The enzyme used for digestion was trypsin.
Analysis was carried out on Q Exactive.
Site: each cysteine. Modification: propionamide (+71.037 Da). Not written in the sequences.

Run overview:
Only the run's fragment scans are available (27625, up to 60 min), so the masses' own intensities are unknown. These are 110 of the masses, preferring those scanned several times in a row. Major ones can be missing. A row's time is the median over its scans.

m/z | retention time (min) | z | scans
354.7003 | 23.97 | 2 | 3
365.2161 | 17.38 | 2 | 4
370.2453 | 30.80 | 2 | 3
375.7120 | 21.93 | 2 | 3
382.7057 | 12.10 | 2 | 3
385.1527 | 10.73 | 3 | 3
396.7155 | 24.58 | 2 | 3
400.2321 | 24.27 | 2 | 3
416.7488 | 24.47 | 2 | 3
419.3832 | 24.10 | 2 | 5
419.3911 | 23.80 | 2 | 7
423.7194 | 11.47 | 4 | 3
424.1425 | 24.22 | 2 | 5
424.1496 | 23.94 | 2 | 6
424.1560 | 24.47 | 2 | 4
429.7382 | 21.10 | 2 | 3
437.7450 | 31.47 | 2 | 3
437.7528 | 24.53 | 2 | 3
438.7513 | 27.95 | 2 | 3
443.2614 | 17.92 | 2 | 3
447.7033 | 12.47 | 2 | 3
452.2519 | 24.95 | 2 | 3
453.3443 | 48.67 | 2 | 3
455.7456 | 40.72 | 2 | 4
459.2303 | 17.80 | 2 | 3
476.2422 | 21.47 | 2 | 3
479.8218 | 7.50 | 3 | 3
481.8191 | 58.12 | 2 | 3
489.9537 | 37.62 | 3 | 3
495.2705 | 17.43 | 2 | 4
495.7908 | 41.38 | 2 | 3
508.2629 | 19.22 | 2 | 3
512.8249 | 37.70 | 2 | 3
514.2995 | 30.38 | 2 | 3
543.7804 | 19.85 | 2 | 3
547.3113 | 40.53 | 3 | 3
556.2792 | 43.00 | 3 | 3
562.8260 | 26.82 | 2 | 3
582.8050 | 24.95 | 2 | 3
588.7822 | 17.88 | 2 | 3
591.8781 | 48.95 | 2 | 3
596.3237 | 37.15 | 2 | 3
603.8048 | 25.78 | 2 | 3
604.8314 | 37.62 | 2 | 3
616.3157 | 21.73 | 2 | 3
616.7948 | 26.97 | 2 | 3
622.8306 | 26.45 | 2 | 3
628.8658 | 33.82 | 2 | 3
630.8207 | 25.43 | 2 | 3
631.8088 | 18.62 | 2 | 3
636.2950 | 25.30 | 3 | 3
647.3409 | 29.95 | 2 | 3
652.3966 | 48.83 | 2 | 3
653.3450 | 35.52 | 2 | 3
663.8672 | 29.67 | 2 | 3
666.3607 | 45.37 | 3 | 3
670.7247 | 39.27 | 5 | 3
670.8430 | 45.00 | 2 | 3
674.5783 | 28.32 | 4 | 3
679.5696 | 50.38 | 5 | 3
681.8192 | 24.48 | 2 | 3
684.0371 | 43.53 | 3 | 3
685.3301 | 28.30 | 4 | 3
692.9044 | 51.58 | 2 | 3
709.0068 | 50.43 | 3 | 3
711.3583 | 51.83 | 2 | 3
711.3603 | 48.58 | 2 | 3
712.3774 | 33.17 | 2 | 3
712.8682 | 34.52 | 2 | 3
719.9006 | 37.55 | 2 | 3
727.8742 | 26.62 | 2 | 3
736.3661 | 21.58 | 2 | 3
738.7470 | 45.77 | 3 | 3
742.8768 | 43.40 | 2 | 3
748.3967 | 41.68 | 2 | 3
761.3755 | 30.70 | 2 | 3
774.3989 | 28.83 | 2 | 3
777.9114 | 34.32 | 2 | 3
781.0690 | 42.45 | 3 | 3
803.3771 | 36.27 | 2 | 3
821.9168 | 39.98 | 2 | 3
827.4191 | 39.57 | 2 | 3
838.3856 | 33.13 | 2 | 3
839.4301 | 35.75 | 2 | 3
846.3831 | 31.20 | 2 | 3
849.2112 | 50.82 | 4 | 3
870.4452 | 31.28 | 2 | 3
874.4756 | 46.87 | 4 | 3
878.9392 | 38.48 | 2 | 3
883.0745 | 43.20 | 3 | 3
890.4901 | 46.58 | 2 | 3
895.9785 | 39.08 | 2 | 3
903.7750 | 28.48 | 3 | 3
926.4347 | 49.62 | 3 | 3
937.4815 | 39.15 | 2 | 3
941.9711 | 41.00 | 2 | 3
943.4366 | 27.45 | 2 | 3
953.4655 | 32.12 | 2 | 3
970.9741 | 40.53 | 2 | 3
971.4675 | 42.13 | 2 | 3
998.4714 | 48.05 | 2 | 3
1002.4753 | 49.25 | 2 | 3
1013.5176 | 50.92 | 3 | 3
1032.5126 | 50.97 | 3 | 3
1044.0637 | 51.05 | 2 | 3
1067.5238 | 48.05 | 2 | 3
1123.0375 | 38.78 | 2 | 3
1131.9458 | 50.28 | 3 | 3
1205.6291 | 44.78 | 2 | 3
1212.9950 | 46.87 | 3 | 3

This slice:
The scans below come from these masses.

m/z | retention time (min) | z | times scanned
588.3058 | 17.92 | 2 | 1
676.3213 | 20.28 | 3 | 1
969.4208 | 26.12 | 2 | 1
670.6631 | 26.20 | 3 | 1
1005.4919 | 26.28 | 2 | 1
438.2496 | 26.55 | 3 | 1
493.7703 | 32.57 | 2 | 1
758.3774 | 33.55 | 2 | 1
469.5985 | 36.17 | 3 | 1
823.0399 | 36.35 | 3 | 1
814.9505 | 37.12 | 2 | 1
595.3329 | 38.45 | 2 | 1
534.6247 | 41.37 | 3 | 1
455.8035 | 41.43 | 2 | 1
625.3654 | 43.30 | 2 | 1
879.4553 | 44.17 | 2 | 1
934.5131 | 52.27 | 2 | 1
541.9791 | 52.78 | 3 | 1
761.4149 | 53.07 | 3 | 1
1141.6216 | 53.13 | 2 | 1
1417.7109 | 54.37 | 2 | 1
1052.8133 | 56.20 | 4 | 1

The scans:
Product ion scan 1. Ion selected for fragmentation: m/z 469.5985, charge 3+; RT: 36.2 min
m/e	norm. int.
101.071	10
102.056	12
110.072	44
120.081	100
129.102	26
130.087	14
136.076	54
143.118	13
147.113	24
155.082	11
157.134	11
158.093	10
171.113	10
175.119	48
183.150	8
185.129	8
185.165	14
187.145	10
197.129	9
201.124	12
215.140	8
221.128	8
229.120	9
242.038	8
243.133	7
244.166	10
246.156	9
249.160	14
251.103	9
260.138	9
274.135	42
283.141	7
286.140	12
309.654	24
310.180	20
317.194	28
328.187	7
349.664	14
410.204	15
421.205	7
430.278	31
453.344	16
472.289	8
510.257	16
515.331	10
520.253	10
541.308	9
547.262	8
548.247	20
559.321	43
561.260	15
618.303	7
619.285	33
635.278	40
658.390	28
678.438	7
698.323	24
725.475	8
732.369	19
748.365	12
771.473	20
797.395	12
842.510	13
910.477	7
Fragment ions:
* 175.119 = y1 +R
* 246.156 = y2 +A
* 317.194 = y3 +A
* 430.278 = y4 +L
* 559.321 = y5 +E
* 658.390 = y6 +V
* 771.473 = y7 +L
* 842.510 = y8 +A
* 283.141 = b5++
* 158.093 = y1-NH3
* 541.308 = y5-H2O
* 410.204 = b4-H2O
* 547.262 = b5-H2O
* 548.247 = b5-NH3
* 274.135 = b5-H2O++
* 618.303 = b6-H2O
* 619.285 = b6-NH3
* 309.654 = b6-H2O++
* 732.369 = b7-NH3
* 101.071 = a1
* 157.134 = internal AL-CO
* 185.129 = internal AL
* 201.124 = internal LD-CO
* 215.140 = internal EL-CO
* 229.120 = internal LD
* 243.133 = internal EL
* 102.056 = imm. E
* 110.072 = imm. H
Match: QALDHALVELAAR, very high, 99%
Apparently also in the isolation window: LGLDVLVHGEAER (3+), giving b2 171.113, y5 561.260, y6 698.323, y7 797.395, y8 910.477

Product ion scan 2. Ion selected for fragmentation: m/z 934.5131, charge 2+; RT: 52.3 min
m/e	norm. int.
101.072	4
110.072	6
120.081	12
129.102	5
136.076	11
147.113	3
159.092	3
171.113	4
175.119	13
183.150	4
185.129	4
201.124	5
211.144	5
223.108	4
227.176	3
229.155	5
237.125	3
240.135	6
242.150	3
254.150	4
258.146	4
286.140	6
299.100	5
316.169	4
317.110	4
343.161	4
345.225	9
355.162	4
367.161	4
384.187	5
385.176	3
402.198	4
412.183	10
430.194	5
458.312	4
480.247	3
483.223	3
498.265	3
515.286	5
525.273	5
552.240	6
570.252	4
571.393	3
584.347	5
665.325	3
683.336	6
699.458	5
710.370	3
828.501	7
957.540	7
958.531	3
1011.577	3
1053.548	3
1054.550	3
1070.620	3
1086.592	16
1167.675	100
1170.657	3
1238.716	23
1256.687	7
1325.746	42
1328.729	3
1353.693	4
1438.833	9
Fragment ions:
* 175.119 = y1 +R
* 345.225 = y3 +GL
* 458.312 = y4 +L
* 571.393 = y5 +L
* 699.458 = y6 +Q
* 828.501 = y7 +E
* 957.540 = y8 +E
* 1070.620 = y9 +L
* 1167.675 = y10 +P
* 584.347 = y10++
* 1238.716 = y11 +A
* 1325.746 = y12 +S
* 1438.833 = y13 +L
* 171.113 = b2 +LG
* 286.140 = b3 +D
* 343.161 = b4 +G
* 430.194 = b5 +S
* 412.183 = b5-H2O
* 525.273 = b6-H2O
* 683.336 = b8-H2O
* 258.146 = a3
* 402.198 = a5
* 183.150 = internal PL-CO
* 201.124 = internal SL
* 211.144 = internal PL
* 227.176 = internal LL
* 242.150 = internal QL
* 317.110 = internal GDGS
* 710.370 = internal PLEEQL
* 101.072 = imm. Q
Match: LGDGSLSAPLEEQLLGLR, very high, 99%

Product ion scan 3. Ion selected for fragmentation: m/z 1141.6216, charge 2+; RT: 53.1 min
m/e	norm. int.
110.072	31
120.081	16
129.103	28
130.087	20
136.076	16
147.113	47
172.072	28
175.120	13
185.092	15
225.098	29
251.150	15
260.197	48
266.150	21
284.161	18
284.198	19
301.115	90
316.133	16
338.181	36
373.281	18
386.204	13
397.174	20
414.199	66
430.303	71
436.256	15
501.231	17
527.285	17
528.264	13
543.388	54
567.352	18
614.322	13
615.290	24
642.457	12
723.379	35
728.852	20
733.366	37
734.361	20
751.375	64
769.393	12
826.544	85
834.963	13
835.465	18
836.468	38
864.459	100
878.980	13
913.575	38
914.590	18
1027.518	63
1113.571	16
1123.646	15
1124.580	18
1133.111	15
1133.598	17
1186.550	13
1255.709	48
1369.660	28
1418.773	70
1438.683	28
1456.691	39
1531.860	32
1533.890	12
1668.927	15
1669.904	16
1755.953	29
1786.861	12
Fragment ions:
* 147.113 = y1 +K
* 260.197 = y2 +I
* 373.281 = y3 +L
* 430.303 = y4 +G
* 543.388 = y5 +L
* 642.457 = y6 +V
* 826.544 = y8 +PS
* 913.575 = y9 +S
* 1255.709 = y12 +NPM
* 1418.773 = y13 +Y
* 1531.860 = y14 +L
* 1668.927 = y15 +H
* 834.963 = y15++
* 1755.953 = y16 +S
* 172.072 = b2 +GN
* 301.115 = b3 +E
* 414.199 = b4 +L
* 527.285 = b5 +I
* 614.322 = b6 +S
* 751.375 = b7 +H
* 864.459 = b8 +L
* 1027.518 = b9 +Y
* 1369.660 = b12 +NPM
* 1456.691 = b13 +S
* 728.852 = b13++
* 129.103 = y1-H2O
* 130.087 = y1-NH3
* 397.174 = b4-NH3
* 733.366 = b7-H2O
* 1438.683 = b13-H2O
* 386.204 = a4
* 723.379 = a7
* 836.468 = a8
* 1133.111 = precursor-NH3++
* 185.092 = internal SP
* 225.098 = internal SH
* 251.150 = internal HL
* 266.150 = internal PSV-H2O
* 284.161 = internal PSV
* 284.198 = internal LGL
* 316.133 = internal PMS
* 338.181 = internal ISH
* 567.352 = internal PSVLGL
* 110.072 = imm. H
* 136.076 = imm. Y
* 835.465 = y15++ isotope
Match: GNELISHLYNPMSPSVLGLIK, very high, 98%

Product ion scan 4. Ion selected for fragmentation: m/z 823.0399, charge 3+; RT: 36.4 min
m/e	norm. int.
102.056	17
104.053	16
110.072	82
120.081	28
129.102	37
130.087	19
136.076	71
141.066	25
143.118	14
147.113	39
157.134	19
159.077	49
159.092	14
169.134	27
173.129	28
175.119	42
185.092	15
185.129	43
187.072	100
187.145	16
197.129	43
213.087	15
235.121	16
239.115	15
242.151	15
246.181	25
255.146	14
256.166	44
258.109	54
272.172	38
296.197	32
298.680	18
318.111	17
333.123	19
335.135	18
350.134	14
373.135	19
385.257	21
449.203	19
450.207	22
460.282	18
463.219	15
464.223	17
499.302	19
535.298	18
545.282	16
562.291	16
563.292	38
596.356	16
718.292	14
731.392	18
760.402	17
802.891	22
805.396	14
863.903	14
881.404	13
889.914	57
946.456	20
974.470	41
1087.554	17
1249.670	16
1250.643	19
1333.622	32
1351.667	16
Fragment ions:
* 147.113 = y1 +K
* 246.181 = y2 +V
* 173.129 = y3++ +V
* 460.282 = y4 +D
* 760.402 = y6 +HY
* 1333.622 = y11
* 802.891 = y14++ +GTI
* 889.914 = y15++ +C
* 946.456 = y16++ +I
* 187.072 = b2 +GE
* 258.109 = b3 +A
* 373.135 = b4 +D
* 129.102 = y1-H2O
* 130.087 = y1-NH3
* 881.404 = y15-NH3++
* 159.077 = a2
* 318.111 = internal DAM
* 333.123 = internal CGT
* 102.056 = imm. E
* 104.053 = imm. M
* 110.072 = imm. H
* 136.076 = imm. Y
Match: GEADAMICGTIGSYHEHYDVVK at M+1, very high, 99%

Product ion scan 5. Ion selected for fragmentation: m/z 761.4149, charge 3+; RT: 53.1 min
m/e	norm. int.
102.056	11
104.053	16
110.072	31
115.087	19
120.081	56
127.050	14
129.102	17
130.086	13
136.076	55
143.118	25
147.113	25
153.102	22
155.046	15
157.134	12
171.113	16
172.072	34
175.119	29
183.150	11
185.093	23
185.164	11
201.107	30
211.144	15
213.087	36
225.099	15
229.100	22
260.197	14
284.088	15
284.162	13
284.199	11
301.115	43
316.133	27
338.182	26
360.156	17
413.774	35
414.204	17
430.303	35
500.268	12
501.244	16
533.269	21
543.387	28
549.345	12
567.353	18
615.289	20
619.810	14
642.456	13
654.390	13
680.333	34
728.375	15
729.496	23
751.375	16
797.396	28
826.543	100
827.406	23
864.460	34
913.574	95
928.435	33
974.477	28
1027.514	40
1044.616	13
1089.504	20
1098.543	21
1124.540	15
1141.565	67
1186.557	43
Same neutral mass as scan 3, in a different charge state and at about the same time. The peaks in common include scan 3's b9, y1, y2, y4, y5, y6, y8 and y9.
Fragment ions:
* 147.113 = y1 +K
* 260.197 = y2 +I
* 430.303 = y4 +GL
* 543.387 = y5 +L
* 642.456 = y6 +V
* 826.543 = y8 +PS
* 413.774 = y8++
* 913.574 = y9 +S
* 1044.616 = y10 +M
* 172.072 = b2 +GN
* 301.115 = b3 +E
* 751.375 = b7
* 864.460 = b8 +L
* 1027.514 = b9 +Y
* 1141.565 = b10 +N
* 619.810 = b11++ +P
* 129.102 = y1-H2O
* 130.086 = y1-NH3
* 155.046 = b2-NH3
* 284.088 = b3-NH3
* 1124.540 = b10-NH3
* 143.118 = internal LG-CO
* 171.113 = internal LG
* 185.093 = internal SP
* 201.107 = internal PM-CO
* 225.099 = internal SH
* 229.100 = internal PM
* 284.162 = internal PSV
* 284.199 = internal LGL
* 316.133 = internal PMS
* 338.182 = internal ISH
* 501.244 = internal SHLY
* 567.353 = internal PSVLGL
* 102.056 = imm. E
* 104.053 = imm. M
* 110.072 = imm. H
* 136.076 = imm. Y
Match: GNELISHLYNPMSPSVLGLIK, very high, 99%

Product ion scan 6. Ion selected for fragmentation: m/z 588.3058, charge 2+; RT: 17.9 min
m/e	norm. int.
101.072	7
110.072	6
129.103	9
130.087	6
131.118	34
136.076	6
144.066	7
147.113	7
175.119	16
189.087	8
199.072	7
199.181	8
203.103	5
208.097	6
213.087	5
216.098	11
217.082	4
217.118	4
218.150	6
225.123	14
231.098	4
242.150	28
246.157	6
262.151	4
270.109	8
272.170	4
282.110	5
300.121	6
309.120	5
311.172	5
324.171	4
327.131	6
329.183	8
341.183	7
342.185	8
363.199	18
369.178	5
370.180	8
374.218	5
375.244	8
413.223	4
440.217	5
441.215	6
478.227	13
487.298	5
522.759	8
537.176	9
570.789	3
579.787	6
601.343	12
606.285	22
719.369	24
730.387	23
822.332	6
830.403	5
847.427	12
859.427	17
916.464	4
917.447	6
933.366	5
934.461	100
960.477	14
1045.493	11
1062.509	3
Fragment ions:
* 175.119 = y1 +R
* 262.151 = y2 +S
* 363.199 = y3 +T
* 478.227 = y4 +D
* 606.285 = y5 +Q
* 719.369 = y6 +L
* 847.427 = y7 +Q
* 934.461 = y8 +S
* 1062.509 = y9 +Q
* 242.150 = b2 +LQ
* 329.183 = b3 +S
* 830.403 = y7-NH3
* 1045.493 = y9-NH3
* 522.759 = y9-H2O++
* 225.123 = b2-NH3
* 311.172 = b3-H2O
* 440.217 = b4-NH3
* 579.787 = precursor-NH3++
* 189.087 = internal TS
* 199.072 = internal DT-H2O
* 216.098 = internal QS
* 217.082 = internal DT
* 101.072 = imm. Q
Match: LQSQLQDTSR, very high, 99%

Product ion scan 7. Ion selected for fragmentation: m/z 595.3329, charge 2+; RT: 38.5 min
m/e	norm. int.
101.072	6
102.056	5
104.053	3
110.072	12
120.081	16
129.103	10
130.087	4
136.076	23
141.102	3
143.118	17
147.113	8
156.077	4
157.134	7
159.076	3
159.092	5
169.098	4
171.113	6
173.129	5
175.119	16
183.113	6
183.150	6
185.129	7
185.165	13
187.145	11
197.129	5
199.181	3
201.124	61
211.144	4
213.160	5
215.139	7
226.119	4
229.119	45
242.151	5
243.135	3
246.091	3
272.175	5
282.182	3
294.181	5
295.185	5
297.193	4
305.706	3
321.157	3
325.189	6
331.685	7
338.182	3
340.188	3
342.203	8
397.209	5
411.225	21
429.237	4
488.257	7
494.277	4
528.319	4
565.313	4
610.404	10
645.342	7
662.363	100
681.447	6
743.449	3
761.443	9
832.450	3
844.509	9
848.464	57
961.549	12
Fragment ions:
* 175.119 = y1 +R
* 338.182 = y2 +Y
* 494.277 = y4 +GV
* 565.313 = y5 +A
* 662.363 = y6 +P
* 331.685 = y6++
* 848.464 = y8 +SV
* 961.549 = y9 +I
* 229.119 = b2 +DL
* 342.203 = b3 +I
* 429.237 = b4 +S
* 321.157 = y2-NH3
* 645.342 = y6-NH3
* 411.225 = b4-H2O
* 201.124 = a2
* 141.102 = internal PA-CO
* 169.098 = internal PA
* 197.129 = internal VP
* 226.119 = internal PAG
* 325.189 = internal VPAG
* 136.076 = imm. Y
Match: DLISVPAGVYR, very high, 99%

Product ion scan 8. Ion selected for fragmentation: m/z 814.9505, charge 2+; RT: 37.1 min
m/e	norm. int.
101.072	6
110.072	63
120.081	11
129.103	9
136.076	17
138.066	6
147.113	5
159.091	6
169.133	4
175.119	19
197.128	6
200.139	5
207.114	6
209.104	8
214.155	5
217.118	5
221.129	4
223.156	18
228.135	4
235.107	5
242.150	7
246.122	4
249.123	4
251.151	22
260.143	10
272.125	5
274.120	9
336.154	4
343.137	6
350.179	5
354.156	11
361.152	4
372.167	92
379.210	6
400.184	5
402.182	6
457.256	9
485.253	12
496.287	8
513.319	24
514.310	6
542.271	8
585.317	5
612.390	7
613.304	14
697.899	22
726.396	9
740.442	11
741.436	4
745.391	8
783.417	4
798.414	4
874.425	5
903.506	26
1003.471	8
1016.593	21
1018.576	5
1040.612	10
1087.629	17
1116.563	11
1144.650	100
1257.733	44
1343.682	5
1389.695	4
Fragment ions:
* 175.119 = y1 +R
* 513.319 = y5
* 612.390 = y6 +V
* 740.442 = y7 +Q
* 903.506 = y8 +Y
* 1016.593 = y9 +L
* 1087.629 = y10 +A
* 1144.650 = y11 +G
* 1257.733 = y12 +L
* 697.899 = y13++ +H
* 235.107 = b2 +YA
* 372.167 = b3 +H
* 485.253 = b4 +L
* 542.271 = b5 +G
* 613.304 = b6 +A
* 726.396 = b7 +L
* 496.287 = y5-NH3
* 354.156 = b3-H2O
* 207.114 = a2
* 457.256 = a4
* 585.317 = a6
* 169.133 = internal VP-CO
* 197.128 = internal VP
* 200.139 = internal QV-CO
* 209.104 = internal AH
* 223.156 = internal HL-CO
* 228.135 = internal QV
* 242.150 = internal LGA
* 251.151 = internal HL
* 379.210 = internal AHLG
* 101.072 = imm. Q
* 110.072 = imm. H
* 136.076 = imm. Y
Match: YAHLGALYQVPAGLR, very high, 99%

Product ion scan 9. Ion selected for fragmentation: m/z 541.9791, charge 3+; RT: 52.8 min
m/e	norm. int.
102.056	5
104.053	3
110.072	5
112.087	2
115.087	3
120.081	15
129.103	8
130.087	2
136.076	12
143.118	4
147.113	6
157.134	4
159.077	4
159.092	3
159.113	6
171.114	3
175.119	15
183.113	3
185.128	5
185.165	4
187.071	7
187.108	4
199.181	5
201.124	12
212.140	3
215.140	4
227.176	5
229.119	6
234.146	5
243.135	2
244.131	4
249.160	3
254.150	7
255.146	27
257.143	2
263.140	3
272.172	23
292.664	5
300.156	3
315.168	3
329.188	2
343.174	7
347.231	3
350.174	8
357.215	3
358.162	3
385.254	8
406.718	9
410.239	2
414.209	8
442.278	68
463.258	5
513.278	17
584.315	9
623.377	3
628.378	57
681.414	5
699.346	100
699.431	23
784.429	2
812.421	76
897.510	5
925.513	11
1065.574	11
Fragment ions:
* 175.119 = y1 +R
* 272.172 = y2 +P
* 385.254 = y3 +I
* 442.278 = y4 +G
* 628.378 = y6 +SV
* 343.174 = b3 +RAD
* 414.209 = b4 +A
* 513.278 = b5 +V
* 257.143 = b5++
* 584.315 = b6 +A
* 292.664 = b6++
* 699.346 = b7 +D
* 350.174 = b7++
* 812.421 = b8 +L
* 406.718 = b8++
* 925.513 = b9 +L
* 463.258 = b9++
* 255.146 = y2-NH3
* 681.414 = y7-H2O
* 1065.574 = b11-H2O
* 784.429 = a8
* 897.510 = a9
* 143.118 = internal AV-CO
* 157.134 = internal LA-CO
* 159.077 = internal AS
* 159.113 = internal SV-CO
* 171.114 = internal AV
* 185.128 = internal LA
* 187.071 = internal AD
* 187.108 = internal SV
* 199.181 = internal LL-CO
* 201.124 = internal DL-CO
* 227.176 = internal LL
* 229.119 = internal DL
* 244.131 = internal SVG
* 300.156 = internal ADL
* 315.168 = internal ASVG
* 357.215 = internal SVGI
* 112.087 = imm. R-NH3
Match: RADAVADLLASVGIPR, very high, 99%

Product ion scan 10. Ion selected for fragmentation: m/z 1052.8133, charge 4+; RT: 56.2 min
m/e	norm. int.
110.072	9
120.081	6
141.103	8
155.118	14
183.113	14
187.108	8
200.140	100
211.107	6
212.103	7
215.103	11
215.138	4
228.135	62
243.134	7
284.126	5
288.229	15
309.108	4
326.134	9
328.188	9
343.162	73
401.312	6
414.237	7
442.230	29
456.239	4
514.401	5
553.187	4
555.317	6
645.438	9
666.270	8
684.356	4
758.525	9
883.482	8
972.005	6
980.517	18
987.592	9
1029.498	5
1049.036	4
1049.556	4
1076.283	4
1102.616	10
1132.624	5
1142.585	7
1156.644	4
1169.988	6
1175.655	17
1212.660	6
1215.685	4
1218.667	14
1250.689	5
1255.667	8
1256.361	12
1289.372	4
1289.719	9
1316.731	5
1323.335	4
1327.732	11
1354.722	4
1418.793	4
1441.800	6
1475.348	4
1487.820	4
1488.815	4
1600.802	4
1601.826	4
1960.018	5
Fragment ions: no assignments
Match: unknown

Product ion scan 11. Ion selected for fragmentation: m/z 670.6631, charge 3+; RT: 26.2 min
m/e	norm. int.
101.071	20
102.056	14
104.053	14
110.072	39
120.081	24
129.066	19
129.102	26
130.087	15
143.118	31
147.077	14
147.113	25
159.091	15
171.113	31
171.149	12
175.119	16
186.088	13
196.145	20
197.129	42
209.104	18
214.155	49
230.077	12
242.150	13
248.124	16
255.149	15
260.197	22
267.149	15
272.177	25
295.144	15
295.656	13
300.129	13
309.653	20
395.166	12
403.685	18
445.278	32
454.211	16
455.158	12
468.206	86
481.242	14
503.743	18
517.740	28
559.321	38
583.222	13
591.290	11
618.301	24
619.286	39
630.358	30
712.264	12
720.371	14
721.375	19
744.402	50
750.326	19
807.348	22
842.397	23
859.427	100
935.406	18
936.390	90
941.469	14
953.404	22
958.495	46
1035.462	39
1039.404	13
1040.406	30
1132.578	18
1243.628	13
Fragment ions:
* 147.113 = y1 +K
* 260.197 = y2 +L
* 445.278 = y4 +GQ
* 559.321 = y5 +N
* 630.358 = y6 +A
* 744.402 = y7 +N
* 859.427 = y8 +D
* 958.495 = y9 +V
* 1243.628 = y12 +GEV
* 941.469 = y17++
* 242.150 = b2 +QI
* 129.102 = y1-H2O
* 130.087 = y1-NH3
* 842.397 = y8-NH3
* 481.242 = b4-H2O
* 618.301 = b5-H2O
* 619.286 = b5-NH3
* 309.653 = b5-H2O++
* 750.326 = b6-NH3
* 807.348 = b7-NH3
* 403.685 = b7-H2O++
* 935.406 = b8-H2O
* 936.390 = b8-NH3
* 468.206 = b8-H2O++
* 1035.462 = b9-NH3
* 517.740 = b9-H2O++
* 101.071 = a1
* 214.155 = a2
* 186.088 = internal NA
* 230.077 = internal DN
* 300.129 = internal NAN
* 395.166 = internal EQH
* 102.056 = imm. E
* 104.053 = imm. M
* 110.072 = imm. H
Match: QIEQHMGEVVDNANGQLK, very high, 99%

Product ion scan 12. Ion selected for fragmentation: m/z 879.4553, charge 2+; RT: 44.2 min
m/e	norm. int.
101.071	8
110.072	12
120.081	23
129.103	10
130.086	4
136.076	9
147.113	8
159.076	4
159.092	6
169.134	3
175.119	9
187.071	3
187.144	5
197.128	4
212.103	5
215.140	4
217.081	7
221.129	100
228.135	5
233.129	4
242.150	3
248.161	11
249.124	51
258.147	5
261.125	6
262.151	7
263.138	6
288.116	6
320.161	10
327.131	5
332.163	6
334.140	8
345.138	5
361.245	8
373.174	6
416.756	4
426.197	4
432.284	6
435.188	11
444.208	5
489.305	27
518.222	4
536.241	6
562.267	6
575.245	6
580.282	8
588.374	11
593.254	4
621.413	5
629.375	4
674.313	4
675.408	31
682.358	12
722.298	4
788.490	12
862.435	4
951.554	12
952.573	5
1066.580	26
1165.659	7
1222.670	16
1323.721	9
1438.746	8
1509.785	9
Fragment ions:
* 147.113 = y1 +K
* 248.161 = y2 +T
* 361.245 = y3 +L
* 432.284 = y4 +A
* 489.305 = y5 +G
* 588.374 = y6 +V
* 675.408 = y7 +S
* 788.490 = y8 +I
* 951.554 = y9 +Y
* 1066.580 = y10 +D
* 1165.659 = y11 +V
* 1222.670 = y12 +G
* 1323.721 = y13 +T
* 1438.746 = y14 +D
* 1509.785 = y15 +A
* 249.124 = b2 +TF
* 320.161 = b3 +A
* 435.188 = b4 +D
* 536.241 = b5 +T
* 593.254 = b6 +G
* 129.103 = y1-H2O
* 130.086 = y1-NH3
* 518.222 = b5-H2O
* 575.245 = b6-H2O
* 674.313 = b7-H2O
* 221.129 = a2
* 159.076 = internal TG
* 187.071 = internal AD
* 187.144 = internal LT-CO
* 197.128 = internal LT-H2O
* 215.140 = internal LT
* 217.081 = internal DT
* 228.135 = internal VGA
* 242.150 = internal GAL
* 258.147 = internal TGV
* 334.140 = internal FAD
* 345.138 = internal ADTG
* 373.174 = internal DTGV
* 120.081 = imm. F
* 136.076 = imm. Y
Match: TFADTGVDYISVGALTK, very high, 99%

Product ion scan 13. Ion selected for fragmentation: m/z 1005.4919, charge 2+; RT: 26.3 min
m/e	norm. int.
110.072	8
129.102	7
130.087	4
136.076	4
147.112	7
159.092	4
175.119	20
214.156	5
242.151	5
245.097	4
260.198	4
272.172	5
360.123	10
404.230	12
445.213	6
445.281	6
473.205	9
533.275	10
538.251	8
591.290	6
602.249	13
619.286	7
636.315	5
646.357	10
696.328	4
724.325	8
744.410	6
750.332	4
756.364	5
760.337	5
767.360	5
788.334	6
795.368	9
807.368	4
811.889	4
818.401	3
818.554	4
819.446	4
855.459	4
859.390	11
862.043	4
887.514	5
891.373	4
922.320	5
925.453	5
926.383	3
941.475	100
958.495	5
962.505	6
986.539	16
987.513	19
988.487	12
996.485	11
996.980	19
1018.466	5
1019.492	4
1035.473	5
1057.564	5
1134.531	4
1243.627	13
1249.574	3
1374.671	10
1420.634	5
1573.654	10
The same neutral mass as scan 11, in a different charge state and at about the same time. Shared peaks include scan 11's b2, y1, y2, y4, y7, y9, y12 and y17++.
Fragment ions:
* 147.112 = y1 +K
* 260.198 = y2 +L
* 445.281 = y4 +GQ
* 744.410 = y7 +NAN
* 958.495 = y9 +VD
* 1057.564 = y10 +V
* 1243.627 = y12 +GE
* 1374.671 = y13 +M
* 756.364 = y14++ +H
* 941.475 = y17++ +IEQ
* 242.151 = b2 +QI
* 636.315 = b5 +EQH
* 767.360 = b6 +M
* 129.102 = y1-H2O
* 130.087 = y1-NH3
* 811.889 = y15-NH3++
* 619.286 = b5-NH3
* 750.332 = b6-NH3
* 1035.473 = b9-NH3
* 1134.531 = b10-NH3
* 1249.574 = b11-NH3
* 214.156 = a2
* 996.485 = precursor-H2O++
* 996.980 = precursor-NH3++
* 110.072 = imm. H
Match: QIEQHMGEVVDNANGQLK, very high, 99%

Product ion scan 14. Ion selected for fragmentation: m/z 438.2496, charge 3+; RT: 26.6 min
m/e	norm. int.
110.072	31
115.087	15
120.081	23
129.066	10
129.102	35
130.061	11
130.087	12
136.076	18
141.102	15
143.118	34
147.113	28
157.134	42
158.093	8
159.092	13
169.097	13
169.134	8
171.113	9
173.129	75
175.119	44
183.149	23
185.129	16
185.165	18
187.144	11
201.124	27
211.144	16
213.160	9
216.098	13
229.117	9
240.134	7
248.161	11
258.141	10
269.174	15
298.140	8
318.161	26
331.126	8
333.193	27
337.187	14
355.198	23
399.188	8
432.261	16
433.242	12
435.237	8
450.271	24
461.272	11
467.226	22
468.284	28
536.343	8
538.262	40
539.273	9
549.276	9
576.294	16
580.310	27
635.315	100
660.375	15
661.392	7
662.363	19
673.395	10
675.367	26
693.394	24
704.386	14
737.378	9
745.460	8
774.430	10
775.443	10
Fragment ions:
* 175.119 = y1 +R
* 467.226 = y3 +YE
* 538.262 = y4 +A
* 635.315 = y5 +P
* 318.161 = y5++
* 355.198 = b3 +EKP
* 468.284 = b4 +L
* 158.093 = y1-NH3
* 240.134 = b2-H2O
* 337.187 = b3-H2O
* 169.097 = b3-H2O++
* 450.271 = b4-H2O
* 661.392 = b6-NH3
* 136.076 = imm. Y
Match: EKPLPLPAYER, very high, 99%

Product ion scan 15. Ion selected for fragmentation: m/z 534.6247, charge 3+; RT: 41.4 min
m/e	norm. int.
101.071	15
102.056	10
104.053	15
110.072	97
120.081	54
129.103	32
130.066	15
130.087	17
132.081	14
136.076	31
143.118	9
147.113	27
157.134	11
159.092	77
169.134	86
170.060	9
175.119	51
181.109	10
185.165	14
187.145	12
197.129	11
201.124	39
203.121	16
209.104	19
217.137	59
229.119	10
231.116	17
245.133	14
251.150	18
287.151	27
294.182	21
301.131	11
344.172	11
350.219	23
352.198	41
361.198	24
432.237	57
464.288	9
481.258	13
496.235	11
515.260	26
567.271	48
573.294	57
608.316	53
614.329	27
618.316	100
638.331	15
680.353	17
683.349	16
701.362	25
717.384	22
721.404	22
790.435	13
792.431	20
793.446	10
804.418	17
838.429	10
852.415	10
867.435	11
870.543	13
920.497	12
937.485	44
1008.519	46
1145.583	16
Fragment ions:
* 147.113 = y1 +K
* 294.182 = y2 +F
* 464.288 = y4 +GL
* 638.331 = y5 +C
* 937.485 = y8 +GLE
* 1008.519 = y9 +A
* 1145.583 = y10 +H
* 573.294 = y10++
* 245.133 = b2 +IM
* 129.103 = y1-H2O
* 130.087 = y1-NH3
* 217.137 = a2
* 350.219 = internal VIH
* 481.258 = internal MVIH
* 102.056 = imm. E
* 104.053 = imm. M
* 110.072 = imm. H
* 120.081 = imm. F
Match: IMVIHAGLECGLFK, very high, 99%

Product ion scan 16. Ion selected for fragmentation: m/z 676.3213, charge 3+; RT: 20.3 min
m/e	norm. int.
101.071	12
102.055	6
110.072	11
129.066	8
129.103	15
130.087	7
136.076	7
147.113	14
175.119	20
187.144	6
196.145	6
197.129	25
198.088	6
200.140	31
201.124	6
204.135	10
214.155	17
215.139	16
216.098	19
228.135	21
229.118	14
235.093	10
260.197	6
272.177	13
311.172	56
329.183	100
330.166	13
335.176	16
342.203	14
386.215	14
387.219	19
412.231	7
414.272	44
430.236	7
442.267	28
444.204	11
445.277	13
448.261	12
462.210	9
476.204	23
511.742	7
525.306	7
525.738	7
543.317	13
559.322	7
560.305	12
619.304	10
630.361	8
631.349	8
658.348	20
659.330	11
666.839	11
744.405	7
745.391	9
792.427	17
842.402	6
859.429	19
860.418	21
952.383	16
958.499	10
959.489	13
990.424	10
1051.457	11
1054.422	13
Fragment ions:
* 147.113 = y1 +K
* 260.197 = y2 +L
* 445.277 = y4 +GQ
* 560.305 = y5 +N[Deamidated]
* 631.349 = y6 +A
* 745.391 = y7 +N
* 860.418 = y8 +D
* 959.489 = y9 +V
* 129.103 = y1-H2O
* 130.087 = y1-NH3
* 842.402 = y8-H2O
* 952.383 = b8-NH3
* 476.204 = b8-H2O++
* 1051.457 = b9-NH3
* 525.738 = b9-H2O++
* 101.071 = a1
* 214.155 = a2
* 102.055 = imm. E
* 110.072 = imm. H
Match: QIEQHM[Oxidation]GEVVDNAN[Deamidated]GQLK, very low, 35% / QIEQHM[Oxidation]GEVVDN[Deamidated]ANGQLK, very low, 20% / Q[Deamidated]IEQHM[Oxidation]GEVVDNANGQLK, very low, 5%
The peaks do not settle the modification site.

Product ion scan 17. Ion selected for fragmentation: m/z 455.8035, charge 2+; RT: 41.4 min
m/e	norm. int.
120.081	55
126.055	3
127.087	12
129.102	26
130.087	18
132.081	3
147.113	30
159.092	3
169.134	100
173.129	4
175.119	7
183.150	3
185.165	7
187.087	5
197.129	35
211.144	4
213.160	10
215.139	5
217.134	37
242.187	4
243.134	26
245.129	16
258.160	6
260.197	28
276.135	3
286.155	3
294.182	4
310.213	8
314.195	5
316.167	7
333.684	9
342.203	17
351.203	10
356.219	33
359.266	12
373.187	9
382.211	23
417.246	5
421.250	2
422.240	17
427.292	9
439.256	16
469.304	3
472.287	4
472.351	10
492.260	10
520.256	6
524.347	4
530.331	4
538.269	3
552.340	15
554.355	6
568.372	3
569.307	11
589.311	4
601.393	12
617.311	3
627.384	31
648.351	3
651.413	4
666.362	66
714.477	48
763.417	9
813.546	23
Fragment ions:
* 147.113 = y1 +K
* 260.197 = y2 +L
* 359.266 = y3 +V
* 472.351 = y4 +L
* 601.393 = y5 +E
* 714.477 = y6 +L
* 813.546 = y7 +V
* 197.129 = b2 +PV
* 310.213 = b3 +L
* 439.256 = b4 +E
* 552.340 = b5 +L
* 651.413 = b6 +V
* 129.102 = y1-H2O
* 130.087 = y1-NH3
* 242.187 = y2-H2O
* 421.250 = b4-H2O
* 169.134 = a2
* 524.347 = a5
* 342.203 = internal VLE
* 356.219 = internal LEL
Match: PVLELVLK, very high, 99%

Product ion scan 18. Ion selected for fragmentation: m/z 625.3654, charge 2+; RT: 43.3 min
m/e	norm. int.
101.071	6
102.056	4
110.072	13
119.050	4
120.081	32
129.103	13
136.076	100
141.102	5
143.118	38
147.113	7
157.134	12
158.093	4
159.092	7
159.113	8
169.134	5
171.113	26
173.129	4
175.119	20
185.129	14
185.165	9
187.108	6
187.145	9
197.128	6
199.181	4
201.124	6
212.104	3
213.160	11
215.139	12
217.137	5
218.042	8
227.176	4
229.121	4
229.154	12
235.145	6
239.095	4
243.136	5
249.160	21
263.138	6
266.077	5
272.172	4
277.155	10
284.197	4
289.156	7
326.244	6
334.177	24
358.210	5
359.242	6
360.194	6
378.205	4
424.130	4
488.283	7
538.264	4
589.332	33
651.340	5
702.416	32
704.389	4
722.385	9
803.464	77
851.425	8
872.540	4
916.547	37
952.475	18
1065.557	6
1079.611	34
Fragment ions:
* 175.119 = y1 +R
* 359.242 = y3 +LA
* 488.283 = y4 +E
* 589.332 = y5 +T
* 702.416 = y6 +I
* 803.464 = y7 +T
* 916.547 = y8 +L
* 1079.611 = y9 +Y
* 171.113 = b2 +AV
* 334.177 = b3 +Y
* 158.093 = y1-NH3
* 143.118 = a2
* 187.145 = internal LT-CO
* 197.128 = internal LT-H2O
* 215.139 = internal LT
* 235.145 = internal VY-CO
* 243.136 = internal EL
* 249.160 = internal YL-CO
* 263.138 = internal VY
* 277.155 = internal YL
* 360.194 = internal YLT-H2O
* 378.205 = internal YLT
* 102.056 = imm. E
* 136.076 = imm. Y
Match: AVYLTITELAR, very high, 99%
Apparently also in the isolation window: ALITEALEYAR (2+), giving b2 185.129, y4 538.264, y6 722.385, y7 851.425, y8 952.475, y9 1065.557

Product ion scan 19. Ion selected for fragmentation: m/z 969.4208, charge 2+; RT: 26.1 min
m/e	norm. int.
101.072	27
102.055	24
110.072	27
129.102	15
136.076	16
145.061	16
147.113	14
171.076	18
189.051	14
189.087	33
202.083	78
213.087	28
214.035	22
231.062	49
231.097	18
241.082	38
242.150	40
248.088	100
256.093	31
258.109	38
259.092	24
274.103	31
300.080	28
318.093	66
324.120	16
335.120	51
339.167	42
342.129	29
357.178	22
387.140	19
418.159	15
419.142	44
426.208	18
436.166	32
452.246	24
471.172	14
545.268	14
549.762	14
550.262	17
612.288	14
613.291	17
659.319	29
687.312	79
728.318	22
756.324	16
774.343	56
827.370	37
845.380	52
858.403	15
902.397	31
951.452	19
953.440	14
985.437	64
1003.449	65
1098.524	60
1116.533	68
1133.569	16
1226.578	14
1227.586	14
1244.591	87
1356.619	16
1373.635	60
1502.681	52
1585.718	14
Fragment ions:
* 248.088 = y2 +ND
* 335.120 = y3 +S
* 436.166 = y4 +T
* 145.061 = b2 +GS
* 274.103 = b3 +E
* 687.312 = b6 +LYH
* 774.343 = b7 +S
* 845.380 = b8 +A
* 902.397 = b9 +G
* 1003.449 = b10 +T
* 1116.533 = b11 +L
* 1244.591 = b12 +Q
* 1373.635 = b13 +E
* 1502.681 = b14 +E
* 231.062 = y2-NH3
* 318.093 = y3-NH3
* 418.159 = y4-H2O
* 419.142 = y4-NH3
* 256.093 = b3-H2O
* 827.370 = b8-H2O
* 985.437 = b10-H2O
* 1098.524 = b11-H2O
* 549.762 = b11-H2O++
* 1226.578 = b12-H2O
* 1356.619 = b13-NH3
* 1585.718 = b15-H2O
* 659.319 = a6
* 171.076 = internal TS-H2O
* 189.087 = internal TS
* 202.083 = internal SN
* 213.087 = internal ET-H2O
* 231.097 = internal ET
* 241.082 = internal EE-H2O
* 242.150 = internal LQ
* 258.109 = internal QE
* 259.092 = internal EE
* 101.072 = imm. Q
* 102.055 = imm. E
* 110.072 = imm. H
* 136.076 = imm. Y
* 550.262 = b11-H2O++ isotope
* 1227.586 = b12-H2O isotope
Match: GSELYHSAGTLQEETSND, very high, 99%

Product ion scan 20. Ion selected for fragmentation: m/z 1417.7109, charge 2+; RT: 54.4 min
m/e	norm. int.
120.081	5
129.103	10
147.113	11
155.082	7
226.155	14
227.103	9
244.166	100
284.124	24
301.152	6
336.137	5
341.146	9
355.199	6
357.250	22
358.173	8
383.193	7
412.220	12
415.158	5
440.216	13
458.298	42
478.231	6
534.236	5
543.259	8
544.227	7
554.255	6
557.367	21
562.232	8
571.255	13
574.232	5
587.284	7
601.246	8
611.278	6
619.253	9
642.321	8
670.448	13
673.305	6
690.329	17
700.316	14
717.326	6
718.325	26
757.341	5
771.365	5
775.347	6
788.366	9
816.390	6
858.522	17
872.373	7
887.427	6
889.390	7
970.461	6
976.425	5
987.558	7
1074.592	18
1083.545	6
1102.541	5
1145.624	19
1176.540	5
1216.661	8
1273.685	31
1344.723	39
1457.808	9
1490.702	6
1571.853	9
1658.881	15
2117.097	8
Fragment ions:
* 147.113 = y1 +K
* 244.166 = y2 +P
* 357.250 = y3 +L
* 458.298 = y4 +T
* 557.367 = y5 +V
* 670.448 = y6 +L
* 858.522 = y8 +GM
* 987.558 = y9 +E
* 1074.592 = y10 +S
* 1145.624 = y11 +A
* 1216.661 = y12 +A
* 1273.685 = y13 +G
* 1344.723 = y14 +A
* 1457.808 = y15 +I
* 1571.853 = y16 +N
* 1658.881 = y17 +S
* 2117.097 = y22
* 336.137 = b3 +FMG
* 562.232 = b5 +PE
* 619.253 = b6 +G
* 718.325 = b7 +V
* 775.347 = b8 +G
* 889.390 = b9 +N
* 976.425 = b10 +S
* 1176.540 = b12 +SL
* 1490.702 = b15 +SNI
* 129.103 = y1-H2O
* 226.155 = y2-H2O
* 544.227 = b5-H2O
* 601.246 = b6-H2O
* 700.316 = b7-H2O
* 757.341 = b8-H2O
* 534.236 = a5
* 690.329 = a7
* 155.082 = internal GP
* 227.103 = internal PE
* 284.124 = internal GPE
* 341.146 = internal GPEG
* 358.173 = internal VGNS
* 383.193 = internal PEGV
* 440.216 = internal PEGVG
* 554.255 = internal PEGVGN
* 120.081 = imm. F
Match: FMGPEGVGNSSLSNIAGAASEGMLVTLPK, very high, 99%

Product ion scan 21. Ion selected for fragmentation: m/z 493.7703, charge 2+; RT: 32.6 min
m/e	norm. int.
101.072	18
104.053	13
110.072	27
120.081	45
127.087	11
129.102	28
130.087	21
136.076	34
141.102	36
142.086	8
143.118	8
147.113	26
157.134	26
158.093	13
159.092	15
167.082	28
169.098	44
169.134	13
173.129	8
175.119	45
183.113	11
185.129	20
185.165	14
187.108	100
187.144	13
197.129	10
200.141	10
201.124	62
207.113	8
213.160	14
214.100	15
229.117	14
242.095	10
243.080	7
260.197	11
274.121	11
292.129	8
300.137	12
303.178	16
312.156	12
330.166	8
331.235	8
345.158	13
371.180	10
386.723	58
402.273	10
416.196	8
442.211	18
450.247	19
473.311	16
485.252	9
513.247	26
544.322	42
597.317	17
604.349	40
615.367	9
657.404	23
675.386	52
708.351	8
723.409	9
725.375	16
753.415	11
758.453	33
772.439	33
Fragment ions:
* 147.113 = y1 +K
* 260.197 = y2 +L
* 331.235 = y3 +A
* 402.273 = y4 +A
* 473.311 = y5 +A
* 604.349 = y6 +M
* 675.386 = y7 +A
* 772.439 = y8 +P
* 386.723 = y8++
* 312.156 = b3 +DVP
* 129.102 = y1-H2O
* 130.087 = y1-NH3
* 187.108 = a2
* 274.121 = internal AMA
* 300.137 = internal PAM
* 345.158 = internal AMAA
* 442.211 = internal PAMAA
* 513.247 = internal PAMAAA
* 104.053 = imm. M
Match: DVPAMAAALK, very high, 99%
Apparently also in the isolation window: QMQFFGAR (2+), giving y1 175.119, y3 303.178, y4 450.247, y5 597.317, y6 725.375

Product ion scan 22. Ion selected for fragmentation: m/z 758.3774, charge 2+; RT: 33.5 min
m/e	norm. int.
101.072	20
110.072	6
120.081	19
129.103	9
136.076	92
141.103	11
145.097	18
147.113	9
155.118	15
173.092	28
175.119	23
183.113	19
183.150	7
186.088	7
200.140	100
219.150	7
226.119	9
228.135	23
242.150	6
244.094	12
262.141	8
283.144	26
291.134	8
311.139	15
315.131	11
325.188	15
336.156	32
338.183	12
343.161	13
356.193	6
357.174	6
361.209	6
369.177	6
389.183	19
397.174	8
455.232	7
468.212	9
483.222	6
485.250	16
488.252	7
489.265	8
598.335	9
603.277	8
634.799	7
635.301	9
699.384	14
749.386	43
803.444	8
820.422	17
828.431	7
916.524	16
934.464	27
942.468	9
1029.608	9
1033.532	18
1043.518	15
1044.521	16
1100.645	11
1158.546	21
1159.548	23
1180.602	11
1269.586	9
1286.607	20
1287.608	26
Fragment ions:
* 147.113 = y1 +K
* 262.141 = y2 +D
* 361.209 = y3 +V
* 489.265 = y4 +Q
* 749.386 = y6 +PY
* 820.422 = y7 +A
* 934.464 = y8 +N
* 1033.532 = y9 +V
* 1180.602 = y10 +F
* 173.092 = b2 +TA
* 336.156 = b3 +Y
* 483.222 = b4 +F
* 129.103 = y1-H2O
* 635.301 = y5-NH3
* 145.097 = a2
* 455.232 = a4
* 343.161 = internal QVD
* 389.183 = internal PYQ
* 488.252 = internal PYQV
* 603.277 = internal PYQVD
* 101.072 = imm. Q
* 120.081 = imm. F
* 136.076 = imm. Y
Match: TAYFVNAPYQVDK, very high, 99%
Apparently also in the isolation window: NIQDTNETLFYR (2+), giving y1 175.119, b2 228.135, y2 338.183, b3 356.193, y3 485.250, y4 598.335, y5 699.384, y6 828.431, y7 942.468, y8 1043.518, y9 1158.546, y10 1286.607

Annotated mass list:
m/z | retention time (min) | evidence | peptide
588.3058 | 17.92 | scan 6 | LQSQLQDTSR
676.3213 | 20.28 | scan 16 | QIEQHM[Oxidation]GEVVDNAN[Deamidated]GQLK (only a guess)
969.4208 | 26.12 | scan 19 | GSELYHSAGTLQEETSND
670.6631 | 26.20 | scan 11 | QIEQHMGEVVDNANGQLK
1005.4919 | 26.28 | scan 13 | QIEQHMGEVVDNANGQLK
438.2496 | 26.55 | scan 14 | EKPLPLPAYER
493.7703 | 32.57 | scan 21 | DVPAMAAALK
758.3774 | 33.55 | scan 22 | TAYFVNAPYQVDK
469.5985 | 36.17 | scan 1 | QALDHALVELAAR
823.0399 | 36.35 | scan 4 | GEADAMICGTIGSYHEHYDVVK at M+1
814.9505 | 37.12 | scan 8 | YAHLGALYQVPAGLR
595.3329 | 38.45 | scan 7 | DLISVPAGVYR
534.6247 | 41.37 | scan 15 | IMVIHAGLECGLFK
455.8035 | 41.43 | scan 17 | PVLELVLK
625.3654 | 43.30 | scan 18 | AVYLTITELAR
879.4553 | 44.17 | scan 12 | TFADTGVDYISVGALTK
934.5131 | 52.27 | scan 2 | LGDGSLSAPLEEQLLGLR
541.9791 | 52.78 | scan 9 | RADAVADLLASVGIPR
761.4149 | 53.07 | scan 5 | GNELISHLYNPMSPSVLGLIK
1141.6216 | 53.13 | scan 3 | GNELISHLYNPMSPSVLGLIK
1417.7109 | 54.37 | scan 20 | FMGPEGVGNSSLSNIAGAASEGMLVTLPK
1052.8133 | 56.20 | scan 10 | no label